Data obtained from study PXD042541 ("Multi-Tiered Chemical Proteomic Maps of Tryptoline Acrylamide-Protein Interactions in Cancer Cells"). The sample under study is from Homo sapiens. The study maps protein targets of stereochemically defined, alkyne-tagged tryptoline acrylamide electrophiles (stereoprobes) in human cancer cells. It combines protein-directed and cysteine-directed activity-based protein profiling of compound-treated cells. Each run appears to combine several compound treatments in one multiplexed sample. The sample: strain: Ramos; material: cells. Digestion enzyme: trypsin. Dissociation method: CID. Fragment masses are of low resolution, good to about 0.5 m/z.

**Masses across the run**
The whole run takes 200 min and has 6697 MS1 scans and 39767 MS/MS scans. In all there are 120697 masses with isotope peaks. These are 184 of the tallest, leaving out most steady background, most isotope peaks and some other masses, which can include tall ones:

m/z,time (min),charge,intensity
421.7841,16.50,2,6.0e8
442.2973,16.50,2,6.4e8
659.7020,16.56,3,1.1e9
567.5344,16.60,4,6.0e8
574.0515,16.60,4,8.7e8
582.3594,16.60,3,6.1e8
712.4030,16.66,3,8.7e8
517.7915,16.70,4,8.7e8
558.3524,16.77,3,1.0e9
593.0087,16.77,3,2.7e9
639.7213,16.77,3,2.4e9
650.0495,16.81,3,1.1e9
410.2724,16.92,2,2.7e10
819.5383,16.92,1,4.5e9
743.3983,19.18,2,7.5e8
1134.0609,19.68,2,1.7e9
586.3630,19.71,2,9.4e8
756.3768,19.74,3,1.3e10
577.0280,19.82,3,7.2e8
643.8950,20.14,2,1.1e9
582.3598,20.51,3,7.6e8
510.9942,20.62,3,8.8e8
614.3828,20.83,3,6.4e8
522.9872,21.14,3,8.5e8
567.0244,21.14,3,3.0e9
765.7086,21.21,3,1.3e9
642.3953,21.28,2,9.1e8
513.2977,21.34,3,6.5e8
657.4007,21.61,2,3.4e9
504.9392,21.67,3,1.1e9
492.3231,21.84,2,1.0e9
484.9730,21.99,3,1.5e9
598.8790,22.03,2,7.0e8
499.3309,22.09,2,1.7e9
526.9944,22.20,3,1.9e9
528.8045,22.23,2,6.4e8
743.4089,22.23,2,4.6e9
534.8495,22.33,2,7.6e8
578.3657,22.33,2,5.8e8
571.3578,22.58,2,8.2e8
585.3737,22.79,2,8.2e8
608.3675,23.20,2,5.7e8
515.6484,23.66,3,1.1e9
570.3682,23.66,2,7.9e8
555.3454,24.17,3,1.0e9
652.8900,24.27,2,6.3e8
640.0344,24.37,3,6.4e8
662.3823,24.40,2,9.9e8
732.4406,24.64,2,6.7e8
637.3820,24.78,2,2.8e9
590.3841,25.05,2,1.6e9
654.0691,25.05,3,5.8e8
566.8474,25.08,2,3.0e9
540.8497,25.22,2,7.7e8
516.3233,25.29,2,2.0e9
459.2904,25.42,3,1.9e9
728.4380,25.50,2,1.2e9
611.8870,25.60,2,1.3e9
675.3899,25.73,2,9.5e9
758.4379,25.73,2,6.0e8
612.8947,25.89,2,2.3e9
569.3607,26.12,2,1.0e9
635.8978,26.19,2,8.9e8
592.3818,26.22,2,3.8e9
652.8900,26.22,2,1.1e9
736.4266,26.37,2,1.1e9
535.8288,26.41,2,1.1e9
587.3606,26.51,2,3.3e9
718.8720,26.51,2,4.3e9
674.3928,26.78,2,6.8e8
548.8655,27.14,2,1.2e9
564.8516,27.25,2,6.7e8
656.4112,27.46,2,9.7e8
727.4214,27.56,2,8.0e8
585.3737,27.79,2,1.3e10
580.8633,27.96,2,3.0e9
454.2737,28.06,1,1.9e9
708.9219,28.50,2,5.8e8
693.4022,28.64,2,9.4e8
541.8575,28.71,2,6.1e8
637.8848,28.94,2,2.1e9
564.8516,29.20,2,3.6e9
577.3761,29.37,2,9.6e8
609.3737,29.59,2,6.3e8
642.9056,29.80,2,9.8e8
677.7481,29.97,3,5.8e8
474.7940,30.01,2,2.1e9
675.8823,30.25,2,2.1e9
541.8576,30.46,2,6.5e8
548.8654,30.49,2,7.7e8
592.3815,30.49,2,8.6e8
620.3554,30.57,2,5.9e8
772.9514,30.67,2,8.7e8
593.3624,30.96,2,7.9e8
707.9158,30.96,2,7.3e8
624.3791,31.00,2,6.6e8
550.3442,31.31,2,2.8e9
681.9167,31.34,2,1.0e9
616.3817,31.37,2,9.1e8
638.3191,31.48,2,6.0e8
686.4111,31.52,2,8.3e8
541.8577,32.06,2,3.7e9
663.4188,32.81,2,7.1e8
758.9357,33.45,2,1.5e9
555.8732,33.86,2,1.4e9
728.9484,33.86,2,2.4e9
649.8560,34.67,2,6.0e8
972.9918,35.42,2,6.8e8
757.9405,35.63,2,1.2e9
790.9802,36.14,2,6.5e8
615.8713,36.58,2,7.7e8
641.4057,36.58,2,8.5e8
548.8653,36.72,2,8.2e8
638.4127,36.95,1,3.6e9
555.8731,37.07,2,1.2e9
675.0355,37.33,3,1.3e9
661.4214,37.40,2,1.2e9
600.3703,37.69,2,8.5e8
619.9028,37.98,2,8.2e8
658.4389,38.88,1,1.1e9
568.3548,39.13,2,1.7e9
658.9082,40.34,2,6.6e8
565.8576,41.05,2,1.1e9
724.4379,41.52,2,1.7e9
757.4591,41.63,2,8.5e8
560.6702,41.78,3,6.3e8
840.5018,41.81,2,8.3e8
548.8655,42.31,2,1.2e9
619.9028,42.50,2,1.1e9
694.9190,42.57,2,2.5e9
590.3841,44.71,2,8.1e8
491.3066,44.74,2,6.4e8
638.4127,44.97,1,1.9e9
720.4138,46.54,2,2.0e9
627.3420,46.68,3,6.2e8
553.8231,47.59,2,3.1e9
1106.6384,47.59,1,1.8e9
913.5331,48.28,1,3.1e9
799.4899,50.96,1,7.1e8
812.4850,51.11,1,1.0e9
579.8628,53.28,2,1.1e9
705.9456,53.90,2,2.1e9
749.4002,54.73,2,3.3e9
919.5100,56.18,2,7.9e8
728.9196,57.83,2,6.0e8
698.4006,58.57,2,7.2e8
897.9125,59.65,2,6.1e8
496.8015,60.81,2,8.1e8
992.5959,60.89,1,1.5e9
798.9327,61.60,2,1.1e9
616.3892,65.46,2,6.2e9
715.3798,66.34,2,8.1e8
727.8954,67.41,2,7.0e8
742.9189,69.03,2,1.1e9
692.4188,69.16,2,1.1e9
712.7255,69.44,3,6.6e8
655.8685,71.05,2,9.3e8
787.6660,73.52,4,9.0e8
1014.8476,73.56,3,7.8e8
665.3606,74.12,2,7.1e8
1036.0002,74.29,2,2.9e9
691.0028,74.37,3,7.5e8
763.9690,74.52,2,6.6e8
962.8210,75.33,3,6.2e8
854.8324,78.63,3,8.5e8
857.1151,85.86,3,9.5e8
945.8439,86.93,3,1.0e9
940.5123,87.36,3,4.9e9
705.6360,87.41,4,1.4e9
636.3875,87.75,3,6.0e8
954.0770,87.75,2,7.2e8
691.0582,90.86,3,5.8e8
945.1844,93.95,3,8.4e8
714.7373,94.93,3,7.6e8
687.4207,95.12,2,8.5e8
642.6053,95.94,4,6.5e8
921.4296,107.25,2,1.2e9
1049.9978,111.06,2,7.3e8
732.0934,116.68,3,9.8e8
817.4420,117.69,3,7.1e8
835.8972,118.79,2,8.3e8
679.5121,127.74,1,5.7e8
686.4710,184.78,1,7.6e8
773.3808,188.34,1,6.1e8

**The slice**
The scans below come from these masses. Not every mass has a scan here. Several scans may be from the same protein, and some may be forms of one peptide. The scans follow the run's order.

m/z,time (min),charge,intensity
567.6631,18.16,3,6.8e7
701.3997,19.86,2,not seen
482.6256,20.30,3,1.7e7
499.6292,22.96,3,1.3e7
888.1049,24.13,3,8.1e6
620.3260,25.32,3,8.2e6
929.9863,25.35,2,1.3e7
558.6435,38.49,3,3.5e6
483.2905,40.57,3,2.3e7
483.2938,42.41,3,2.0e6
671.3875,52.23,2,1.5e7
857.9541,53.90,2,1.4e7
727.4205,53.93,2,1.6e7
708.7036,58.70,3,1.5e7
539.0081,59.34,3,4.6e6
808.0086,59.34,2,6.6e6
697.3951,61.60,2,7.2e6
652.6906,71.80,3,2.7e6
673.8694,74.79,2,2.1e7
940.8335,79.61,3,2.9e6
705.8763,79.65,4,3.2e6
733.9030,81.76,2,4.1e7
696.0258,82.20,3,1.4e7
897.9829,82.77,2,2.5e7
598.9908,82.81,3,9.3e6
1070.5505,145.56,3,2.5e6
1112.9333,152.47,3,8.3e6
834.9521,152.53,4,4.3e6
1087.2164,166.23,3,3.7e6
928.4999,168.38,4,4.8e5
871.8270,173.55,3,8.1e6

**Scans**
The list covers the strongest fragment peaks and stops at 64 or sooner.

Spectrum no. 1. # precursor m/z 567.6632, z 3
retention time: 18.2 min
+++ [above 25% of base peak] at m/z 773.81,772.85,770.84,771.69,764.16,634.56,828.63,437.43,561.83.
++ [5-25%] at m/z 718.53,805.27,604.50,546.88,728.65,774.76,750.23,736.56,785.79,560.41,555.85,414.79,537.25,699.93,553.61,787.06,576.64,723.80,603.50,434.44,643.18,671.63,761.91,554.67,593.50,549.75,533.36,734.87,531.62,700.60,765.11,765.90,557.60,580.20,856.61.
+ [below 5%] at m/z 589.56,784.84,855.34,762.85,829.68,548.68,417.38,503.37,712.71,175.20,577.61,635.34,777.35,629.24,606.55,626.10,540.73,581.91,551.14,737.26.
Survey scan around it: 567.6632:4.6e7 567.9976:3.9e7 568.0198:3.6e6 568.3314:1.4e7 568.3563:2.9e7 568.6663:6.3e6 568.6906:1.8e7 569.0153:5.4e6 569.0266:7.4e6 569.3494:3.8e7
Peak assignments:
y1: 175.20
y9(2+): 414.79
b1: 434.44
b5(2+): 437.43
b2: 533.36
p-H2O(3+): 561.83
b8(2+): 593.50
y7: 603.50
b3: 604.50
y13(2+): 634.56
b10(2+): 671.63
b11(2+): 699.93
b12(2+): 728.65
b13(2+): 764.16
y9: 828.63
y9 M+1: 829.68
Candidates:
1) (tmtpro)-EVALRPQSVGGGAR (confidence 99%)
Protein: Protein KHNYN (KHNYN, O15037)

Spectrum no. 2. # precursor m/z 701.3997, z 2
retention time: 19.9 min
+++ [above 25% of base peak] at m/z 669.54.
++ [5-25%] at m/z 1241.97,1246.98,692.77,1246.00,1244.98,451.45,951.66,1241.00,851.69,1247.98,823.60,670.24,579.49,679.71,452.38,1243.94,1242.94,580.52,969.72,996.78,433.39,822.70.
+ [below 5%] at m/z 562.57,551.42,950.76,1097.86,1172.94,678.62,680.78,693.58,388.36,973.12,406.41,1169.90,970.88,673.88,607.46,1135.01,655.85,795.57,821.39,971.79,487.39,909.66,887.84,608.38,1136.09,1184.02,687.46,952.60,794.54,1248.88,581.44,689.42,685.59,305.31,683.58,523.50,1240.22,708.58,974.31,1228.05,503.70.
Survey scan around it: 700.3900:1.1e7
Peak assignments:
y1-H2O: 433.39
y1: 451.45
b1: 452.38
y2-H2O: 562.57
y2: 580.52
y2 M+1: 581.44
p-H2O(2+): 692.77
b5: 822.70
y6: 950.76
b6: 951.66
b6 M+1: 952.60
Candidates:
1) (tmtpro)-M(ox)ALGEEK(tmtpro) (confidence 60%)

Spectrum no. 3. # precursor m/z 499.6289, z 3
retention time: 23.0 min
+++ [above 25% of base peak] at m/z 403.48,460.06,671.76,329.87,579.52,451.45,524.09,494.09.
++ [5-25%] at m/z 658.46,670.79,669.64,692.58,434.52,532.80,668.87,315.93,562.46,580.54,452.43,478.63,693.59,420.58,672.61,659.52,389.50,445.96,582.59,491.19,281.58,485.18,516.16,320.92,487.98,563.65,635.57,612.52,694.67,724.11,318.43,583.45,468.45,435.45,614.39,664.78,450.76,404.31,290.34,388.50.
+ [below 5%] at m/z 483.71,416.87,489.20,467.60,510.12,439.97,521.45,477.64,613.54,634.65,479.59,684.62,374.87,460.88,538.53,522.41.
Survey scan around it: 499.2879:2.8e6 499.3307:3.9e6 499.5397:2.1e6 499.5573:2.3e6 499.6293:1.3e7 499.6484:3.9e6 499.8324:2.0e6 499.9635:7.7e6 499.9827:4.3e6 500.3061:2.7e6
Peak assignments:
b3(2+): 329.87
b4(2+): 403.48
y4(2+): 420.58
y1: 451.45
y1 M+1: 452.43
b5(2+): 460.06
b2: 521.45
b6(2+): 524.09
y2-NH3: 562.46
y2: 579.52
y2 M+1: 580.54
b3: 658.46
b3 M+1: 659.52
y3: 692.58
y3 M+1: 693.59
Candidates:
1) (tmtpro)-ESHFLQK(tmtpro) (confidence 95%)
Protein: Protein KHNYN (KHNYN, O15037)

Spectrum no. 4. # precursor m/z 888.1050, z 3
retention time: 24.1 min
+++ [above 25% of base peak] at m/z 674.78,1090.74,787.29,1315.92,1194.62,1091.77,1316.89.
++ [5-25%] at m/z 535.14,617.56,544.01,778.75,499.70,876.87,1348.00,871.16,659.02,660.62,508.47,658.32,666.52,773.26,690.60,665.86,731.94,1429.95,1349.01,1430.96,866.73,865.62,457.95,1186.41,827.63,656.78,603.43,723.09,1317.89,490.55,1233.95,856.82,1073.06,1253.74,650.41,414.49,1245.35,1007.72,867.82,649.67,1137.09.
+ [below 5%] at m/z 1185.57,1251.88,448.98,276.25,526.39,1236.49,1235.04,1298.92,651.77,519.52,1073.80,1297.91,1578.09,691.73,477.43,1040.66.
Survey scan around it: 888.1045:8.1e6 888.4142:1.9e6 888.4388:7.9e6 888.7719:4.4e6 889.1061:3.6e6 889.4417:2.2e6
Peak assignments:
b5(2+): 414.49
b6(2+): 457.95
b7-H2O(2+): 499.70
b7(2+): 508.47
y4: 519.52
b8-H2O(2+): 535.14
b8(2+): 544.01
b9(2+): 617.56
y11-H2O(2+): 649.67
b10(2+): 674.78
b4: 690.60
b4 M+1: 691.73
b11(2+): 723.09
y6 or b12-NH3(2+): 778.75
b12(2+): 787.29
b5: 827.63
y7: 865.62
y9-NH3: 1073.80
y9: 1090.74
y9 M+1: 1091.77
b9: 1233.95
b9 M+1: 1235.04
y11-H2O: 1297.91
y11-NH3: 1298.92
y11: 1315.92
y11 M+1: 1316.89
b10: 1348.00
b10 M+1: 1349.01
y12: 1429.95
y12 M+1: 1430.96
Candidates:
1) (tmtpro)-ASLNHSTAFNPQPQSQMQDTR (confidence 99%)
Protein: Runt-related transcription factor 1 (RUNX1, Q01196)

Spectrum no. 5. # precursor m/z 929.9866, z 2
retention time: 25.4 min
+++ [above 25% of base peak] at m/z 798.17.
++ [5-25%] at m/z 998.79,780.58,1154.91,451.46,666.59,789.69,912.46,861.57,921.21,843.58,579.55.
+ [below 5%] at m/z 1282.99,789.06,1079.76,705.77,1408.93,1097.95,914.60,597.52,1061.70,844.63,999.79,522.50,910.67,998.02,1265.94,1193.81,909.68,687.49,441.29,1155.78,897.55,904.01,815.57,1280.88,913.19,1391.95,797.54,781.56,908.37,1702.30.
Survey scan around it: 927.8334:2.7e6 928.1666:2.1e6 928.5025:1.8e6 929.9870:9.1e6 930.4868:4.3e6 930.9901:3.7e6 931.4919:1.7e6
Peak assignments:
y1: 451.46
y3: 579.55
y4: 666.59
b6: 705.77
y5: 780.58
y5 M+1: 781.56
y13-H2O(2+): 789.06
y13(2+): 798.17
b8-H2O: 843.58
b8: 861.57
b9-H2O: 914.60
p-H2O(2+): 921.21
y7: 998.79
y7 M+1: 999.79
y8: 1097.95
y9: 1154.91
y9 M+1: 1155.78
b11: 1193.81
y10: 1282.99
b14: 1408.93
Candidates:
1) YTPSQQGVAFNSGAK(tmtpro) (confidence 99%)
Protein: SNW domain-containing protein 1 (SNW1, Q13573)

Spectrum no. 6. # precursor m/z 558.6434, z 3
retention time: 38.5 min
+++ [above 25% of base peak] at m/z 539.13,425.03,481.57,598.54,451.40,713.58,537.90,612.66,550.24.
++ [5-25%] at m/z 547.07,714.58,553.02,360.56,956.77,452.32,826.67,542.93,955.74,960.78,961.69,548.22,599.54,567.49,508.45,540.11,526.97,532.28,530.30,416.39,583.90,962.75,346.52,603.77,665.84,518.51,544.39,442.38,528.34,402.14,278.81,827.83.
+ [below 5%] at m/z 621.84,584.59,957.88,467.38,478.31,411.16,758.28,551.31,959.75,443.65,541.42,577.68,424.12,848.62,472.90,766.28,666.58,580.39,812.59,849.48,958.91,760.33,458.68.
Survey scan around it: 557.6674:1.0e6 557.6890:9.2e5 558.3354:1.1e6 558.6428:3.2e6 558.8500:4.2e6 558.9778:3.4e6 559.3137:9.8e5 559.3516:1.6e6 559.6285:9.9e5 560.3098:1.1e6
Peak assignments:
b2(2+): 278.81
b3(2+): 360.56
b4(2+): 425.03
b1: 442.38
y1: 451.40
b5(2+): 481.57
b6(2+): 539.13
p-H2O(3+): 553.02
y2: 598.54
y2 M+1: 599.54
b7(2+): 612.66
y3: 713.58
y3 M+1: 714.58
y4: 826.67
y4 M+1: 827.83
b4: 848.62
y5: 955.74
Candidates:
1) (tmtpro)-HNYELDFK(tmtpro) (confidence 99%)
Protein: Protein mono-ADP-ribosyltransferase PARP12 (PARP12, Q9H0J9)

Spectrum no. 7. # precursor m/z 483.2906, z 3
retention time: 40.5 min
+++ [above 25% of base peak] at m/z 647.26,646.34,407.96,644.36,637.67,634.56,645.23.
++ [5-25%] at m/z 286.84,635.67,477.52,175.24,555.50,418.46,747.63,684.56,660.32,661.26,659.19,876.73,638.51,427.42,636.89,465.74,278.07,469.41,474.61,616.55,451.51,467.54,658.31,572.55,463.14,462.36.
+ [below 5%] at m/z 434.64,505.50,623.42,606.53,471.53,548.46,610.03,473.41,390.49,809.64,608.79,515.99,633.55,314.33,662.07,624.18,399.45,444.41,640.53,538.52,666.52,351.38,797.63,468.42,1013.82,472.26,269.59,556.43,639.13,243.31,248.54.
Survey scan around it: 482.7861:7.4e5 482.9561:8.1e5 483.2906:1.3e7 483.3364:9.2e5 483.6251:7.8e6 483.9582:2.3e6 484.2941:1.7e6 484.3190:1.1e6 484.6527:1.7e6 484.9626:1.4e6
Peak assignments:
y1: 175.24
y4(2+): 286.84
y2-NH3: 314.33
y5(2+): 351.38
a1: 390.49
y6(2+): 407.96
b1: 418.46
y3-NH3: 427.42
y3: 444.41
b2: 505.50
y8(2+): 515.99
y4-NH3: 555.50
y4-NH3 M+1: 556.43
y4: 572.55
a3: 606.53
b3-H2O: 616.55
b3: 634.56
b3 M+1: 635.67
b8(2+): 637.67
y5-NH3: 684.56
b4: 747.63
y6-NH3: 797.63
b5: 876.73
Candidates:
1) (tmtpro)-LSELEQLRR (confidence 99%)
Protein: Runt-related transcription factor 1 (RUNX1, Q01196)

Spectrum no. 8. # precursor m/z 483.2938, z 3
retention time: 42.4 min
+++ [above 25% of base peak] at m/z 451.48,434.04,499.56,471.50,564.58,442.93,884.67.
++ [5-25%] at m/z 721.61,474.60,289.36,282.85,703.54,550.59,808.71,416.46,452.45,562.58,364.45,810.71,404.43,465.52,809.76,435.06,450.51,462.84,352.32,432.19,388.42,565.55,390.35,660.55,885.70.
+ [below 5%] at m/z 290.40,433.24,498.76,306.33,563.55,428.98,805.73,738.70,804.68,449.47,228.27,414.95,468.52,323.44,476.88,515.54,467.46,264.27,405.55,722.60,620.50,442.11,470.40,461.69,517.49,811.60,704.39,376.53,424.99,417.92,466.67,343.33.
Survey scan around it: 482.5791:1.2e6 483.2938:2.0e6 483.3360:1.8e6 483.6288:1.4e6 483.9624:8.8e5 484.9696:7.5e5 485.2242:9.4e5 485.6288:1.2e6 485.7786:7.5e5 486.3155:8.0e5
Peak assignments:
y2(2+): 282.85
y3(2+): 364.45
y4(2+): 414.95
b5-H2O(2+): 434.04
b5(2+): 442.93
y1: 451.48
y1 M+1: 452.45
b6(2+): 499.56
y2: 564.58
y2 M+1: 565.55
b3: 620.50
b4-H2O: 703.54
b4-H2O M+1: 704.39
b4: 721.61
b4 M+1: 722.60
b5: 884.67
b5 M+1: 885.70
Candidates:
1) (tmtpro)-EVSTYIK(tmtpro) (confidence 65%)
Protein: Elongation factor 1-alpha 1 (EEF1A1, P68104) (or a close relative), if the peptide is right

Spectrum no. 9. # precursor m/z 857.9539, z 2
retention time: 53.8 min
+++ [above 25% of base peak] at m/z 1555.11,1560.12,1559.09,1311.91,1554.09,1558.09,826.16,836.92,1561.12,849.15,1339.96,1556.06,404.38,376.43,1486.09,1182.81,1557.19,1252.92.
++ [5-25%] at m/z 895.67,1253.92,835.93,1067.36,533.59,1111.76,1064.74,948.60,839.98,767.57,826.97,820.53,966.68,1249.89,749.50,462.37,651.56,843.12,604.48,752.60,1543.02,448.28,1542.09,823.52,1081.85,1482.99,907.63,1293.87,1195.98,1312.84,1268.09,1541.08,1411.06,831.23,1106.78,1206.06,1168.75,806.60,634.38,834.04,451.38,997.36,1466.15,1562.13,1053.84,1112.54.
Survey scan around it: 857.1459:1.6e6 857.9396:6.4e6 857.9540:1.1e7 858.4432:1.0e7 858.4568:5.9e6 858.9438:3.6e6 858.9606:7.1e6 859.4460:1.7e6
Peak assignments:
b1: 376.43
y4: 462.37
b4: 651.56
y7: 749.50
b5: 752.60
p-H2O(2+): 849.15
b7: 966.68
b8: 1053.84
y10: 1064.74
b9-H2O: 1106.78
y11: 1195.98
y12: 1252.92
y13: 1339.96
b13: 1541.08
Candidates:
1) (tmtpro)-ASGMTTLSAELSSR (confidence 99%)
Protein: Runt-related transcription factor 1 (RUNX1, Q01196)

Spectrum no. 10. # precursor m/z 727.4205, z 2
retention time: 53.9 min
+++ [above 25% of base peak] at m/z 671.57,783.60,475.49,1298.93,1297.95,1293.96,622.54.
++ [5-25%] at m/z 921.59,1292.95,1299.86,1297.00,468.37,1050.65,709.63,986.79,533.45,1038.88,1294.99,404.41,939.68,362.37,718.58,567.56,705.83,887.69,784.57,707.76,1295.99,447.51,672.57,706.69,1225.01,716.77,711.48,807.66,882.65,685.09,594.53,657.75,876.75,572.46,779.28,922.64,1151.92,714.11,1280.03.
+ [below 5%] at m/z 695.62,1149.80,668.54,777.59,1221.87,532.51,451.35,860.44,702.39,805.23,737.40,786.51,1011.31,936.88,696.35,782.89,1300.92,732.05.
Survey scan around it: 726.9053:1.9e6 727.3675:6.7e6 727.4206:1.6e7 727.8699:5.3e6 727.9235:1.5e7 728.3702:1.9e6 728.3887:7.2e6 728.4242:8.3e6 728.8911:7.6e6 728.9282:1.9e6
Peak assignments:
b1: 468.37
b2: 567.56
y5: 572.46
b3: 668.54
y6: 671.57
y6 M+1: 672.57
p-H2O(2+): 718.58
b4: 783.60
b4 M+1: 784.57
b5: 882.65
y8: 887.69
b6-H2O: 921.59
b6-H2O M+1: 922.64
b6: 939.68
y9: 986.79
b7: 1038.88
b8: 1151.92
b9: 1280.03
Candidates:
1) (tmtpro)-YVTDVGVLQR (confidence 99%)
Protein: Cell division control protein 45 homolog (CDC45, O75419)

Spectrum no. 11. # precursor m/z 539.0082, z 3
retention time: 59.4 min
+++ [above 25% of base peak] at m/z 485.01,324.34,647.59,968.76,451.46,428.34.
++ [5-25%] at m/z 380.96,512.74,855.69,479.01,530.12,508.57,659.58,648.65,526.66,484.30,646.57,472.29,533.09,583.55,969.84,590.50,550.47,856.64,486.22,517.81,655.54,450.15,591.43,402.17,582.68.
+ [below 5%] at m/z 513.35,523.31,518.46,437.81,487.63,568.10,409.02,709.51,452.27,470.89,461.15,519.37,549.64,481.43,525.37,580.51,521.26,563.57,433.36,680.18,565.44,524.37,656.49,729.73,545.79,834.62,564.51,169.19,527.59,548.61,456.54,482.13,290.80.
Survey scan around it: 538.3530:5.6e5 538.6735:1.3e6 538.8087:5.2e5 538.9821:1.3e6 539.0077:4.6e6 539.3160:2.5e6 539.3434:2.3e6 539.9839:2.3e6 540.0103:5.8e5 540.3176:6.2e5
Peak assignments:
y3(2+): 324.34
y4(2+): 380.96
b5(2+): 428.34
y1: 451.46
y1 M+1: 452.27
y6(2+): 479.01
b6(2+): 485.01
y2: 550.47
y3: 647.59
y3 M+1: 648.65
b3: 659.58
b5: 855.69
b5 M+1: 856.64
b6: 968.76
b6 M+1: 969.84
Candidates:
1) (tmtpro)-QPEPVIPVK(tmtpro) (confidence 99%)
Protein: Pre-mRNA-splicing factor ATP-dependent RNA helicase PRP16 (DHX38, Q92620)

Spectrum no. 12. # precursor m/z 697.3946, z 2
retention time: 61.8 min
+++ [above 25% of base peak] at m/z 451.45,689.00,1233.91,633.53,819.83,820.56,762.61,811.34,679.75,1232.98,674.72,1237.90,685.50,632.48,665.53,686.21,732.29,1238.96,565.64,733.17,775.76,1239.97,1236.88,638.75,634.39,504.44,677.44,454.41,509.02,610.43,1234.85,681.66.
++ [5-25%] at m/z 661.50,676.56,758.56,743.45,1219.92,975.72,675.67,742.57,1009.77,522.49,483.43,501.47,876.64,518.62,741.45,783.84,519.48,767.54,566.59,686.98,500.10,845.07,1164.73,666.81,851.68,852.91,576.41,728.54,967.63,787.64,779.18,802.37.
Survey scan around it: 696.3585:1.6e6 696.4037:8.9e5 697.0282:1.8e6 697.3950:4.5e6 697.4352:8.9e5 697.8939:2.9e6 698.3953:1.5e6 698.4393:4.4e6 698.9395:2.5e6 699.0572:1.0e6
Peak assignments:
y4-NH3: 501.47
y4: 518.62
y5: 632.48
b3: 633.53
b3 M+1: 634.39
y6-H2O: 743.45
b4: 762.61
b5: 876.64
y8: 975.72
b8: 1219.92
Candidates:
1) (tmtpro)-NTLENMLVR (confidence 90%)
Protein: Zinc finger MYM-type protein 2 (ZMYM2, Q9UBW7)

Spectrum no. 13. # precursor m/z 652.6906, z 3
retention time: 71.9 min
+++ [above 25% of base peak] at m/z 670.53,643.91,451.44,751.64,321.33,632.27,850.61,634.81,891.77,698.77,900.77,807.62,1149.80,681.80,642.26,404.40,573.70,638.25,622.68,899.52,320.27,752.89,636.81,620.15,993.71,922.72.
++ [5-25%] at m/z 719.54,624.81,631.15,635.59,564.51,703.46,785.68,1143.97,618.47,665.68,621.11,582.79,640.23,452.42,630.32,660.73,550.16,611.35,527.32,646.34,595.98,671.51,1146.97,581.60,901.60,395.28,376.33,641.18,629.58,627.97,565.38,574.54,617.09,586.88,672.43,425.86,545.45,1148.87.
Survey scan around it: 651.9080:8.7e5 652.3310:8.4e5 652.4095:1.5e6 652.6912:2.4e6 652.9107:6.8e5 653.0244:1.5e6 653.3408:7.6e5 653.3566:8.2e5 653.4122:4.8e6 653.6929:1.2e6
Peak assignments:
y7(2+): 404.40
y5: 573.70
y5 M+1: 574.54
b9(2+): 643.91
y6: 670.53
y6 M+1: 671.51
b4: 751.64
b12(2+): 785.68
y7: 807.62
b5: 850.61
b14(2+): 891.77
y8: 922.72
y9: 993.71
b8: 1149.80
Candidates:
1) (tmtpro)-SMVEVLADHPGELVR (confidence 99%)
Protein: Runt-related transcription factor 1 (RUNX1, Q01196)

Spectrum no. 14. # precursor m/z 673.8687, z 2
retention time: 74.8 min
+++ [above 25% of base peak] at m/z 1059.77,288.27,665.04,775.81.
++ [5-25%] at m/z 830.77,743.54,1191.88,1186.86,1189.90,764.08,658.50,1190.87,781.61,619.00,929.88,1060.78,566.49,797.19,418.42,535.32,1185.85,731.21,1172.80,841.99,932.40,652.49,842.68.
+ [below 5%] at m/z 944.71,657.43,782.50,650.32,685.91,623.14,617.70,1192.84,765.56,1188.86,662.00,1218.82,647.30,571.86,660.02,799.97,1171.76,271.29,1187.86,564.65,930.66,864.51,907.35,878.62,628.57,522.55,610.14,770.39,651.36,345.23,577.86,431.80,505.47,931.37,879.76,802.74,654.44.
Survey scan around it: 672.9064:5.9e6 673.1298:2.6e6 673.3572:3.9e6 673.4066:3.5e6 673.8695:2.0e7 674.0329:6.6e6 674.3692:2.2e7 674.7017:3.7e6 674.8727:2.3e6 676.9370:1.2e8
Peak assignments:
y2-NH3: 271.29
y2: 288.27
b1: 418.42
b2: 505.47
y4: 566.49
b3: 652.49
p-H2O(2+): 665.04
b4: 781.61
b4 M+1: 782.50
y6: 842.68
y7: 929.88
b5: 944.71
b6: 1059.77
b6 M+1: 1060.78
b7: 1172.80
Candidates:
1) (tmtpro)-ISFEYDLR (confidence 99%)
Protein: Cell division control protein 45 homolog (CDC45, O75419)

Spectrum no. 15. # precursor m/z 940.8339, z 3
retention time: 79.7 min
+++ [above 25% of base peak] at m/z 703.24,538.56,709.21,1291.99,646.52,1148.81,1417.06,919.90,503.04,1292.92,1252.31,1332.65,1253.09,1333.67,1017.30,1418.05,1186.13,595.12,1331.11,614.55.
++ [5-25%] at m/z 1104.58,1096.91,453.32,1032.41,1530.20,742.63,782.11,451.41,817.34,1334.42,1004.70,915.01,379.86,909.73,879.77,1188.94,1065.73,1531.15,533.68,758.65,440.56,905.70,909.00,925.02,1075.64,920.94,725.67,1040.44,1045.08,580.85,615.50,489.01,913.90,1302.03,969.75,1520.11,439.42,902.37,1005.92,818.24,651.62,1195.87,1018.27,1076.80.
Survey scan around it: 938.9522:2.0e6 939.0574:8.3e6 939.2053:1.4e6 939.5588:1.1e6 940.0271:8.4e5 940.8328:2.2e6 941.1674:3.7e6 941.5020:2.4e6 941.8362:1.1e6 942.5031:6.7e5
Peak assignments:
b4(2+): 379.86
y4(2+): 440.56
y1: 451.41
b6(2+): 503.04
y6(2+): 533.68
b7(2+): 538.56
b8(2+): 595.12
y2: 614.55
y2 M+1: 615.50
y8(2+): 646.52
b9(2+): 651.62
y9(2+): 703.24
b10(2+): 709.21
y3-NH3: 725.67
y3: 742.63
b4: 758.65
y11(2+): 817.34
y4: 879.77
b5: 905.70
b6: 1004.70
y15(2+): 1032.41
b16(2+): 1040.44
y6: 1065.73
b7: 1075.64
b7 M+1: 1076.80
b8: 1188.94
y8: 1291.99
y8 M+1: 1292.92
b9: 1302.03
b10: 1417.06
b10 M+1: 1418.05
y10: 1520.11
b11: 1530.20
b11 M+1: 1531.15
Candidates:
1) (tmtpro)-SHNDFVAILDLPEGEHQYK(tmtpro) (confidence 99%)
Protein: 5'-AMP-activated protein kinase subunit beta-2 (PRKAB2, O43741)

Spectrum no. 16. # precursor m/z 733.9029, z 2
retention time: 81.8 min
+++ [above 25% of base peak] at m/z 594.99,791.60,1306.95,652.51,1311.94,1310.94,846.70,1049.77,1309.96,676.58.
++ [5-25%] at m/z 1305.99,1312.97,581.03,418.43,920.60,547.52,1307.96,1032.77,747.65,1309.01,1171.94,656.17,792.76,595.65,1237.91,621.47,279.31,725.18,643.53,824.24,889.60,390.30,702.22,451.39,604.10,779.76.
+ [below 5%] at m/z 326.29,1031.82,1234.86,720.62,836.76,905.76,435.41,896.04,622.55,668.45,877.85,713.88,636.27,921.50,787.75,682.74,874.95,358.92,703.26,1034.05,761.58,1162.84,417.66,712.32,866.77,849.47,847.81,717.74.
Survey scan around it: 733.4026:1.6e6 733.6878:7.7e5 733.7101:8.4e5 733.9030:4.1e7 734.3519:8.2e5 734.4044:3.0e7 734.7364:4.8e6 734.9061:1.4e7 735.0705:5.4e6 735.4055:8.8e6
Peak assignments:
y2: 279.31
b1: 418.43
y3: 435.41
b2: 547.52
b7(2+): 594.99
y4: 621.47
b3: 676.58
y5: 720.62
p-H2O(2+): 725.18
b4: 747.65
y6: 791.60
y6 M+1: 792.76
b5: 846.70
b5 M+1: 847.81
y7: 920.60
y7 M+1: 921.50
b6: 1032.77
y8: 1049.77
b7-NH3: 1171.94
Candidates:
1) (tmtpro)-LEEAVWRPY (confidence 99%)
Protein: Runt-related transcription factor 1 (RUNX1, Q01196)

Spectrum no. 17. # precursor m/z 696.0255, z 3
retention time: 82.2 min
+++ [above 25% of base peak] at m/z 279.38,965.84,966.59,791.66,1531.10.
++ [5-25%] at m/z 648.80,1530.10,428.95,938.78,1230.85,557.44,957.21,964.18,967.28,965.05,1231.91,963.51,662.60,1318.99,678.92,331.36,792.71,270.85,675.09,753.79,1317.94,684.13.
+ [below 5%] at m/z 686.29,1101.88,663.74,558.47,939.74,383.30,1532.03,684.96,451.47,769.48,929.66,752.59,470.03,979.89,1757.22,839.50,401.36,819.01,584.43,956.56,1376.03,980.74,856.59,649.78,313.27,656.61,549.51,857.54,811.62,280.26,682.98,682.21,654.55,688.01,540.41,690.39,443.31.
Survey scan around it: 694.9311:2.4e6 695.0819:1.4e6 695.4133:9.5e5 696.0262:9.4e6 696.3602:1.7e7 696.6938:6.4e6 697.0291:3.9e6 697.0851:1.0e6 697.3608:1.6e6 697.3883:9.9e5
Peak assignments:
y4(2+): 279.38
y2: 331.36
y7(2+): 428.95
y3-NH3: 443.31
y4-NH3: 540.41
b2: 549.51
y4: 557.44
y4 M+1: 558.47
y10(2+): 648.80
y5-H2O: 654.55
b3: 662.60
y6-NH3: 752.59
b4: 791.66
b4 M+1: 792.71
y7: 856.59
b5: 938.78
b5 M+1: 939.74
b13(2+): 956.56
b6: 1101.88
b7: 1230.85
b7 M+1: 1231.91
b8: 1317.94
b10: 1530.10
b10 M+1: 1531.10
Candidates:
1) (tmtpro)-MLIEFYESPDPERR (confidence 99%)
Protein: 1-acyl-sn-glycerol-3-phosphate acyltransferase epsilon (AGPAT5, Q9NUQ2)

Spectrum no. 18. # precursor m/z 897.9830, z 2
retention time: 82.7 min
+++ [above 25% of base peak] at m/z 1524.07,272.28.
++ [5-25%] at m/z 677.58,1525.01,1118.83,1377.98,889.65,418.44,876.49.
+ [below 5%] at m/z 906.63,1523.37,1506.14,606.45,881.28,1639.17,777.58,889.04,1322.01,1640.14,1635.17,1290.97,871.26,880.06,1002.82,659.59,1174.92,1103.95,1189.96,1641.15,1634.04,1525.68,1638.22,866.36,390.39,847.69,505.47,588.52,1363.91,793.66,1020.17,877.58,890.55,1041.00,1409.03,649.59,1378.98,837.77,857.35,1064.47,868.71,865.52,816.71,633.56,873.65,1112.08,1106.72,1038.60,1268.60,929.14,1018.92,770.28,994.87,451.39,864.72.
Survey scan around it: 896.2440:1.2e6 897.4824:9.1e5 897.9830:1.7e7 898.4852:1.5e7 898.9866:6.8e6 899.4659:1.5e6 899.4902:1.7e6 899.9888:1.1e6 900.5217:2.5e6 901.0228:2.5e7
Peak assignments:
y2: 272.28
b1: 418.44
b3: 606.45
b4-H2O: 659.59
b4: 677.58
p-H2O(2+): 889.04
y8: 906.63
b7: 1002.82
b8: 1103.95
y10: 1118.83
b9: 1174.92
y11: 1189.96
y12: 1290.97
b10: 1322.01
y13: 1377.98
y13 M+1: 1378.98
b12: 1524.07
b12 M+1: 1525.01
Candidates:
1) (tmtpro)-LSTAPDLTAFSDPR (confidence 99%)
Protein: Runt-related transcription factor 1 (RUNX1, Q01196)

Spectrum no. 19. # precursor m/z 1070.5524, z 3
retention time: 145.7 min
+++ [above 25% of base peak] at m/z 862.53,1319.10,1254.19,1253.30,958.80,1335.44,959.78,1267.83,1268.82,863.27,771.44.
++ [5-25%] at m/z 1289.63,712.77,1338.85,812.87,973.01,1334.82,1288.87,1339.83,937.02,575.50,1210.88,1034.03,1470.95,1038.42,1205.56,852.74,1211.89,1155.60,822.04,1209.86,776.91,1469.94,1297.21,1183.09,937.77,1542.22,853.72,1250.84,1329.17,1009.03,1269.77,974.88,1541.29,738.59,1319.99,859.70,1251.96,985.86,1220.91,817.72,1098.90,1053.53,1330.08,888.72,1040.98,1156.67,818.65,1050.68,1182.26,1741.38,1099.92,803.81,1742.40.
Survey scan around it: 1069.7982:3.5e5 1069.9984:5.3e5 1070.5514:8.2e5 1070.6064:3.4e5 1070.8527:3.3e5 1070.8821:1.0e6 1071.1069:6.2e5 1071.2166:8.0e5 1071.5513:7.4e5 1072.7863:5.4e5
Peak assignments:
y5: 575.50
y6: 738.59
b14-H2O(2+): 812.87
y7: 852.74
b16(2+): 937.02
y10: 1210.88
y10 M+1: 1211.89
y24-H2O(2+): 1253.30
y11: 1267.83
y11 M+1: 1268.82
y25(2+): 1319.10
y12: 1338.85
y12 M+1: 1339.83
y13: 1469.94
b15: 1741.38
b15 M+1: 1742.40
Candidates:
1) (tmtpro)-VVALGEVPDGTVVTVMAGNDENYSAELR (confidence 35%)
2) (tmtpro)-VVALGDVPDGTLVTVMAGNDENYSAELR (confidence 25%)
The fragments do not clearly separate these candidates.

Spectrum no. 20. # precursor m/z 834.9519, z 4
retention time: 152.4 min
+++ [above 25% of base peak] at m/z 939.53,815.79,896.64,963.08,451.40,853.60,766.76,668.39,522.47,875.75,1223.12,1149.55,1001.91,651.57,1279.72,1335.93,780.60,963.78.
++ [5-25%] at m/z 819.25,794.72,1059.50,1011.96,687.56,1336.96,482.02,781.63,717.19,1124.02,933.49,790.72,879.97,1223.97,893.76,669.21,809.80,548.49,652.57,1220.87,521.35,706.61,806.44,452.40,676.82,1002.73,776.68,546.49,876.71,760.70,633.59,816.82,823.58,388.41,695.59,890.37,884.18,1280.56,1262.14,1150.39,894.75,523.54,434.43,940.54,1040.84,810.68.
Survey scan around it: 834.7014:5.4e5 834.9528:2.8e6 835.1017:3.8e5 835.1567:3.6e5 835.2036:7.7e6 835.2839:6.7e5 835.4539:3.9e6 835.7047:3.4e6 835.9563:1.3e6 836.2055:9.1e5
Peak assignments:
b1: 434.43
y1: 451.40
y1 M+1: 452.40
b6(2+): 482.02
y2: 522.47
y2 M+1: 523.54
y3-H2O: 633.59
y3: 651.57
y3 M+1: 652.57
b4: 687.56
y13(3+): 706.61
b10(2+): 717.19
y4: 780.60
y4 M+1: 781.63
b11(2+): 790.72
y8(2+): 794.72
b12(2+): 819.25
b13(2+): 875.75
y10(2+): 879.97
y5: 893.76
y5 M+1: 894.75
y12(2+): 1001.91
y6: 1040.84
y13(2+): 1059.50
y14(2+): 1124.02
b15(2+): 1149.55
b8: 1220.87
b16(2+): 1223.12
y16(2+): 1262.14
b9: 1335.93
b9 M+1: 1336.96
Candidates:
1) (tmtpro)-EGPVQFEEDPFGLDK(tmtpro)FLEEAK(tmtpro) (confidence 99%)
Protein: SNW domain-containing protein 1 (SNW1, Q13573)

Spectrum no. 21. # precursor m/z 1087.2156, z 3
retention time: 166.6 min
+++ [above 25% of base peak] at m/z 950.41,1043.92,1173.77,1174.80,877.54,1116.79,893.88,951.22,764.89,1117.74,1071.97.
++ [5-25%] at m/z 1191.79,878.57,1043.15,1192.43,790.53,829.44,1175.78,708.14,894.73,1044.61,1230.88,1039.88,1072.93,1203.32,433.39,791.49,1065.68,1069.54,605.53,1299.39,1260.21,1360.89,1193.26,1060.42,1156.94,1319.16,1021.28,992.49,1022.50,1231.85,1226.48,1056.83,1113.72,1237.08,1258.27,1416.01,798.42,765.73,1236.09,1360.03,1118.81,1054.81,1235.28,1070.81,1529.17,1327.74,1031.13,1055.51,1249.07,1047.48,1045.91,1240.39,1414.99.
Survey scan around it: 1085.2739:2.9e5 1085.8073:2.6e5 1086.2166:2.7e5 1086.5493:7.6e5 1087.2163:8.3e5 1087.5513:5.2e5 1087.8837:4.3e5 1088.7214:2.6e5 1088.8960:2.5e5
Peak assignments:
b1: 433.39
y8: 790.53
y8 M+1: 791.49
y9: 877.54
y9 M+1: 878.57
b14(2+): 893.88
b15(2+): 950.41
b16(2+): 1043.92
b7-NH3: 1044.61
b17(2+): 1071.97
y12: 1116.79
y12 M+1: 1117.74
y13: 1173.77
b20(2+): 1191.79
b21-H2O(2+): 1226.48
b21(2+): 1235.28
y14: 1360.03
b24-H2O(2+): 1360.89
b11: 1416.01
b12: 1529.17
Candidates:
1) (tmtpro)-QPQ(deam)SGEEAVALLEELWGPAASPDGSSATR at M+1 (confidence 45%)
2) (tmtpro)-QPQSGEEAVALLEELWGPAASPDGSSATR at M+2 (confidence 35%)
3) (tmtpro)-Q(deam)PQSGEEAVALLEELWGPAASPDGSSATR at M+1 (confidence 10%)
The extra dalton could be deamidation or an isotope peak.
Protein: Zinc finger protein 444 (ZNF444, Q8N0Y2)

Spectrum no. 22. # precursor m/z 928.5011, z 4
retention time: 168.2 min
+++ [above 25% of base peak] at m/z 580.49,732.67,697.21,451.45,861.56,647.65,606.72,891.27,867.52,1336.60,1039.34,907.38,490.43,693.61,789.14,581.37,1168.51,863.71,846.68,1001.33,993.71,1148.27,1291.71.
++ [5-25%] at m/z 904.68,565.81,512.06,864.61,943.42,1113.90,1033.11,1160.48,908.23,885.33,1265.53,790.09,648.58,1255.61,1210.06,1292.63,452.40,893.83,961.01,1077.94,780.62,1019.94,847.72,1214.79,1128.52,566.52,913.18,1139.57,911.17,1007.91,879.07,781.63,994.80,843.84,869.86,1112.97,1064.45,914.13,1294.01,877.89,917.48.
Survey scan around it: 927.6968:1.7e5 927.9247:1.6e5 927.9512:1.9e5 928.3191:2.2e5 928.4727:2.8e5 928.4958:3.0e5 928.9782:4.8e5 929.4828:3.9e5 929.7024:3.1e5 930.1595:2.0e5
Peak assignments: none made
Candidates: no peptide assigned

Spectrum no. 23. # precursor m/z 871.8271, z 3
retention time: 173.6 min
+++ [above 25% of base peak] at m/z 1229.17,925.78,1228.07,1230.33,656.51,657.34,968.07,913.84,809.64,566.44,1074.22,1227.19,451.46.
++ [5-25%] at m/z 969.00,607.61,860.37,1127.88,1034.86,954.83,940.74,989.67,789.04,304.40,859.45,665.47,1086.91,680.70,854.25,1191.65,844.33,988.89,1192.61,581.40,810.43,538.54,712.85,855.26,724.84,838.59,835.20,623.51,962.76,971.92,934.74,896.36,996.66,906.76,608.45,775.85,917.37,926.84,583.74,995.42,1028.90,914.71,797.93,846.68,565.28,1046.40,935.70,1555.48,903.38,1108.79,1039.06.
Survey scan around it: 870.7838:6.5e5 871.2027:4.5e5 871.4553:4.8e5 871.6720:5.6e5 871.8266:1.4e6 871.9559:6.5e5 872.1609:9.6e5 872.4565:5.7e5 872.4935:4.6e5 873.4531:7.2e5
Peak assignments:
y2(2+): 304.40
b2: 581.40
y2: 607.61
y2 M+1: 608.45
y10(2+): 724.84
y11(2+): 789.04
b4: 809.64
y13(2+): 903.38
y5: 906.76
Candidates:
1) (tmtpro)-YLVEVEELAEEVLADK(tmtpro)R (confidence 90%)
Protein: p53 and DNA damage-regulated protein 1 (PDRG1, Q9NUG6)

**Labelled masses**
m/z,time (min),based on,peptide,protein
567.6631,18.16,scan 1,(tmtpro)-EVALRPQSVGGGAR,KHNYN
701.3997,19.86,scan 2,(tmtpro)-M(ox)ALGEEK(tmtpro) (uncertain),-
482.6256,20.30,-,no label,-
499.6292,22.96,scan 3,(tmtpro)-ESHFLQK(tmtpro),KHNYN
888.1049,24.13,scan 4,(tmtpro)-ASLNHSTAFNPQPQSQMQDTR,RUNX1
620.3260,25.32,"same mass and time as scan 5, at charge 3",YTPSQQGVAFNSGAK(tmtpro),SNW1
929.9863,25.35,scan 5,YTPSQQGVAFNSGAK(tmtpro),SNW1
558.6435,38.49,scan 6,(tmtpro)-HNYELDFK(tmtpro),PARP12
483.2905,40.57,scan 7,(tmtpro)-LSELEQLRR,RUNX1
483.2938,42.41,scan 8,(tmtpro)-EVSTYIK(tmtpro) (uncertain),"EEF1A1 (or a close relative), if the peptide is right"
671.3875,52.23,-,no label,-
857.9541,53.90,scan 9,(tmtpro)-ASGMTTLSAELSSR,RUNX1
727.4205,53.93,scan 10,(tmtpro)-YVTDVGVLQR,CDC45
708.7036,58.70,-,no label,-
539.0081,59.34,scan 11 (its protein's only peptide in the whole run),(tmtpro)-QPEPVIPVK(tmtpro),DHX38 (rests on one peptide)
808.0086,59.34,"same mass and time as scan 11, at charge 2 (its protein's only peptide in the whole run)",(tmtpro)-QPEPVIPVK(tmtpro),DHX38 (rests on one peptide)
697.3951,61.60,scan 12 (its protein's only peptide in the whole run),(tmtpro)-NTLENMLVR,ZMYM2 (rests on one peptide)
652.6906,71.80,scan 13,(tmtpro)-SMVEVLADHPGELVR,RUNX1
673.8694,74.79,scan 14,(tmtpro)-ISFEYDLR,CDC45
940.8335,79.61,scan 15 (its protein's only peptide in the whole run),(tmtpro)-SHNDFVAILDLPEGEHQYK(tmtpro),PRKAB2 (rests on one peptide)
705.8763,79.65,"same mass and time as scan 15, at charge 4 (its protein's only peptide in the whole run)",(tmtpro)-SHNDFVAILDLPEGEHQYK(tmtpro),PRKAB2 (rests on one peptide)
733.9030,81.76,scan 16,(tmtpro)-LEEAVWRPY,RUNX1
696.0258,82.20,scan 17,(tmtpro)-MLIEFYESPDPERR,AGPAT5
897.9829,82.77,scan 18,(tmtpro)-LSTAPDLTAFSDPR,RUNX1
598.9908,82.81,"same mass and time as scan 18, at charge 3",(tmtpro)-LSTAPDLTAFSDPR,RUNX1
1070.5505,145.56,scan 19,(tmtpro)-VVALGEVPDGTVVTVMAGNDENYSAELR (only a guess),-
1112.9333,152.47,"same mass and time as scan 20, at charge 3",(tmtpro)-EGPVQFEEDPFGLDK(tmtpro)FLEEAK(tmtpro),SNW1
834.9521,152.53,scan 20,(tmtpro)-EGPVQFEEDPFGLDK(tmtpro)FLEEAK(tmtpro),SNW1
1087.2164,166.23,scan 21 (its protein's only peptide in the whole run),(tmtpro)-QPQ(deam)SGEEAVALLEELWGPAASPDGSSATR at M+1 (uncertain),ZNF444 (rests on one peptide)
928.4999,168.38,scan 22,no label,-
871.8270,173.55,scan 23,(tmtpro)-YLVEVEELAEEVLADK(tmtpro)R,PDRG1

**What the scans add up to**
- Scans 1 and 3: 2 peptides of Protein KHNYN (KHNYN, O15037). These scans cover residues 284-297 and 494-500 of its 678 residues.
- Scans 4, 7, 9, 13, 16 and 18: 6 peptides of Runt-related transcription factor 1 (RUNX1, Q01196). These scans cover residues 50-64, 198-206, 224-244, 280-307 and 445-453 of its 453 residues.
- Scans 5 and 20: 2 peptides of SNW domain-containing protein 1 (SNW1, Q13573). These scans cover residues 179-193 and 489-509 of its 536 residues.
- Scans 10 and 14: 2 peptides of Cell division control protein 45 homolog (CDC45, O75419). These scans cover residues 238-247 and 270-277 of its 566 residues.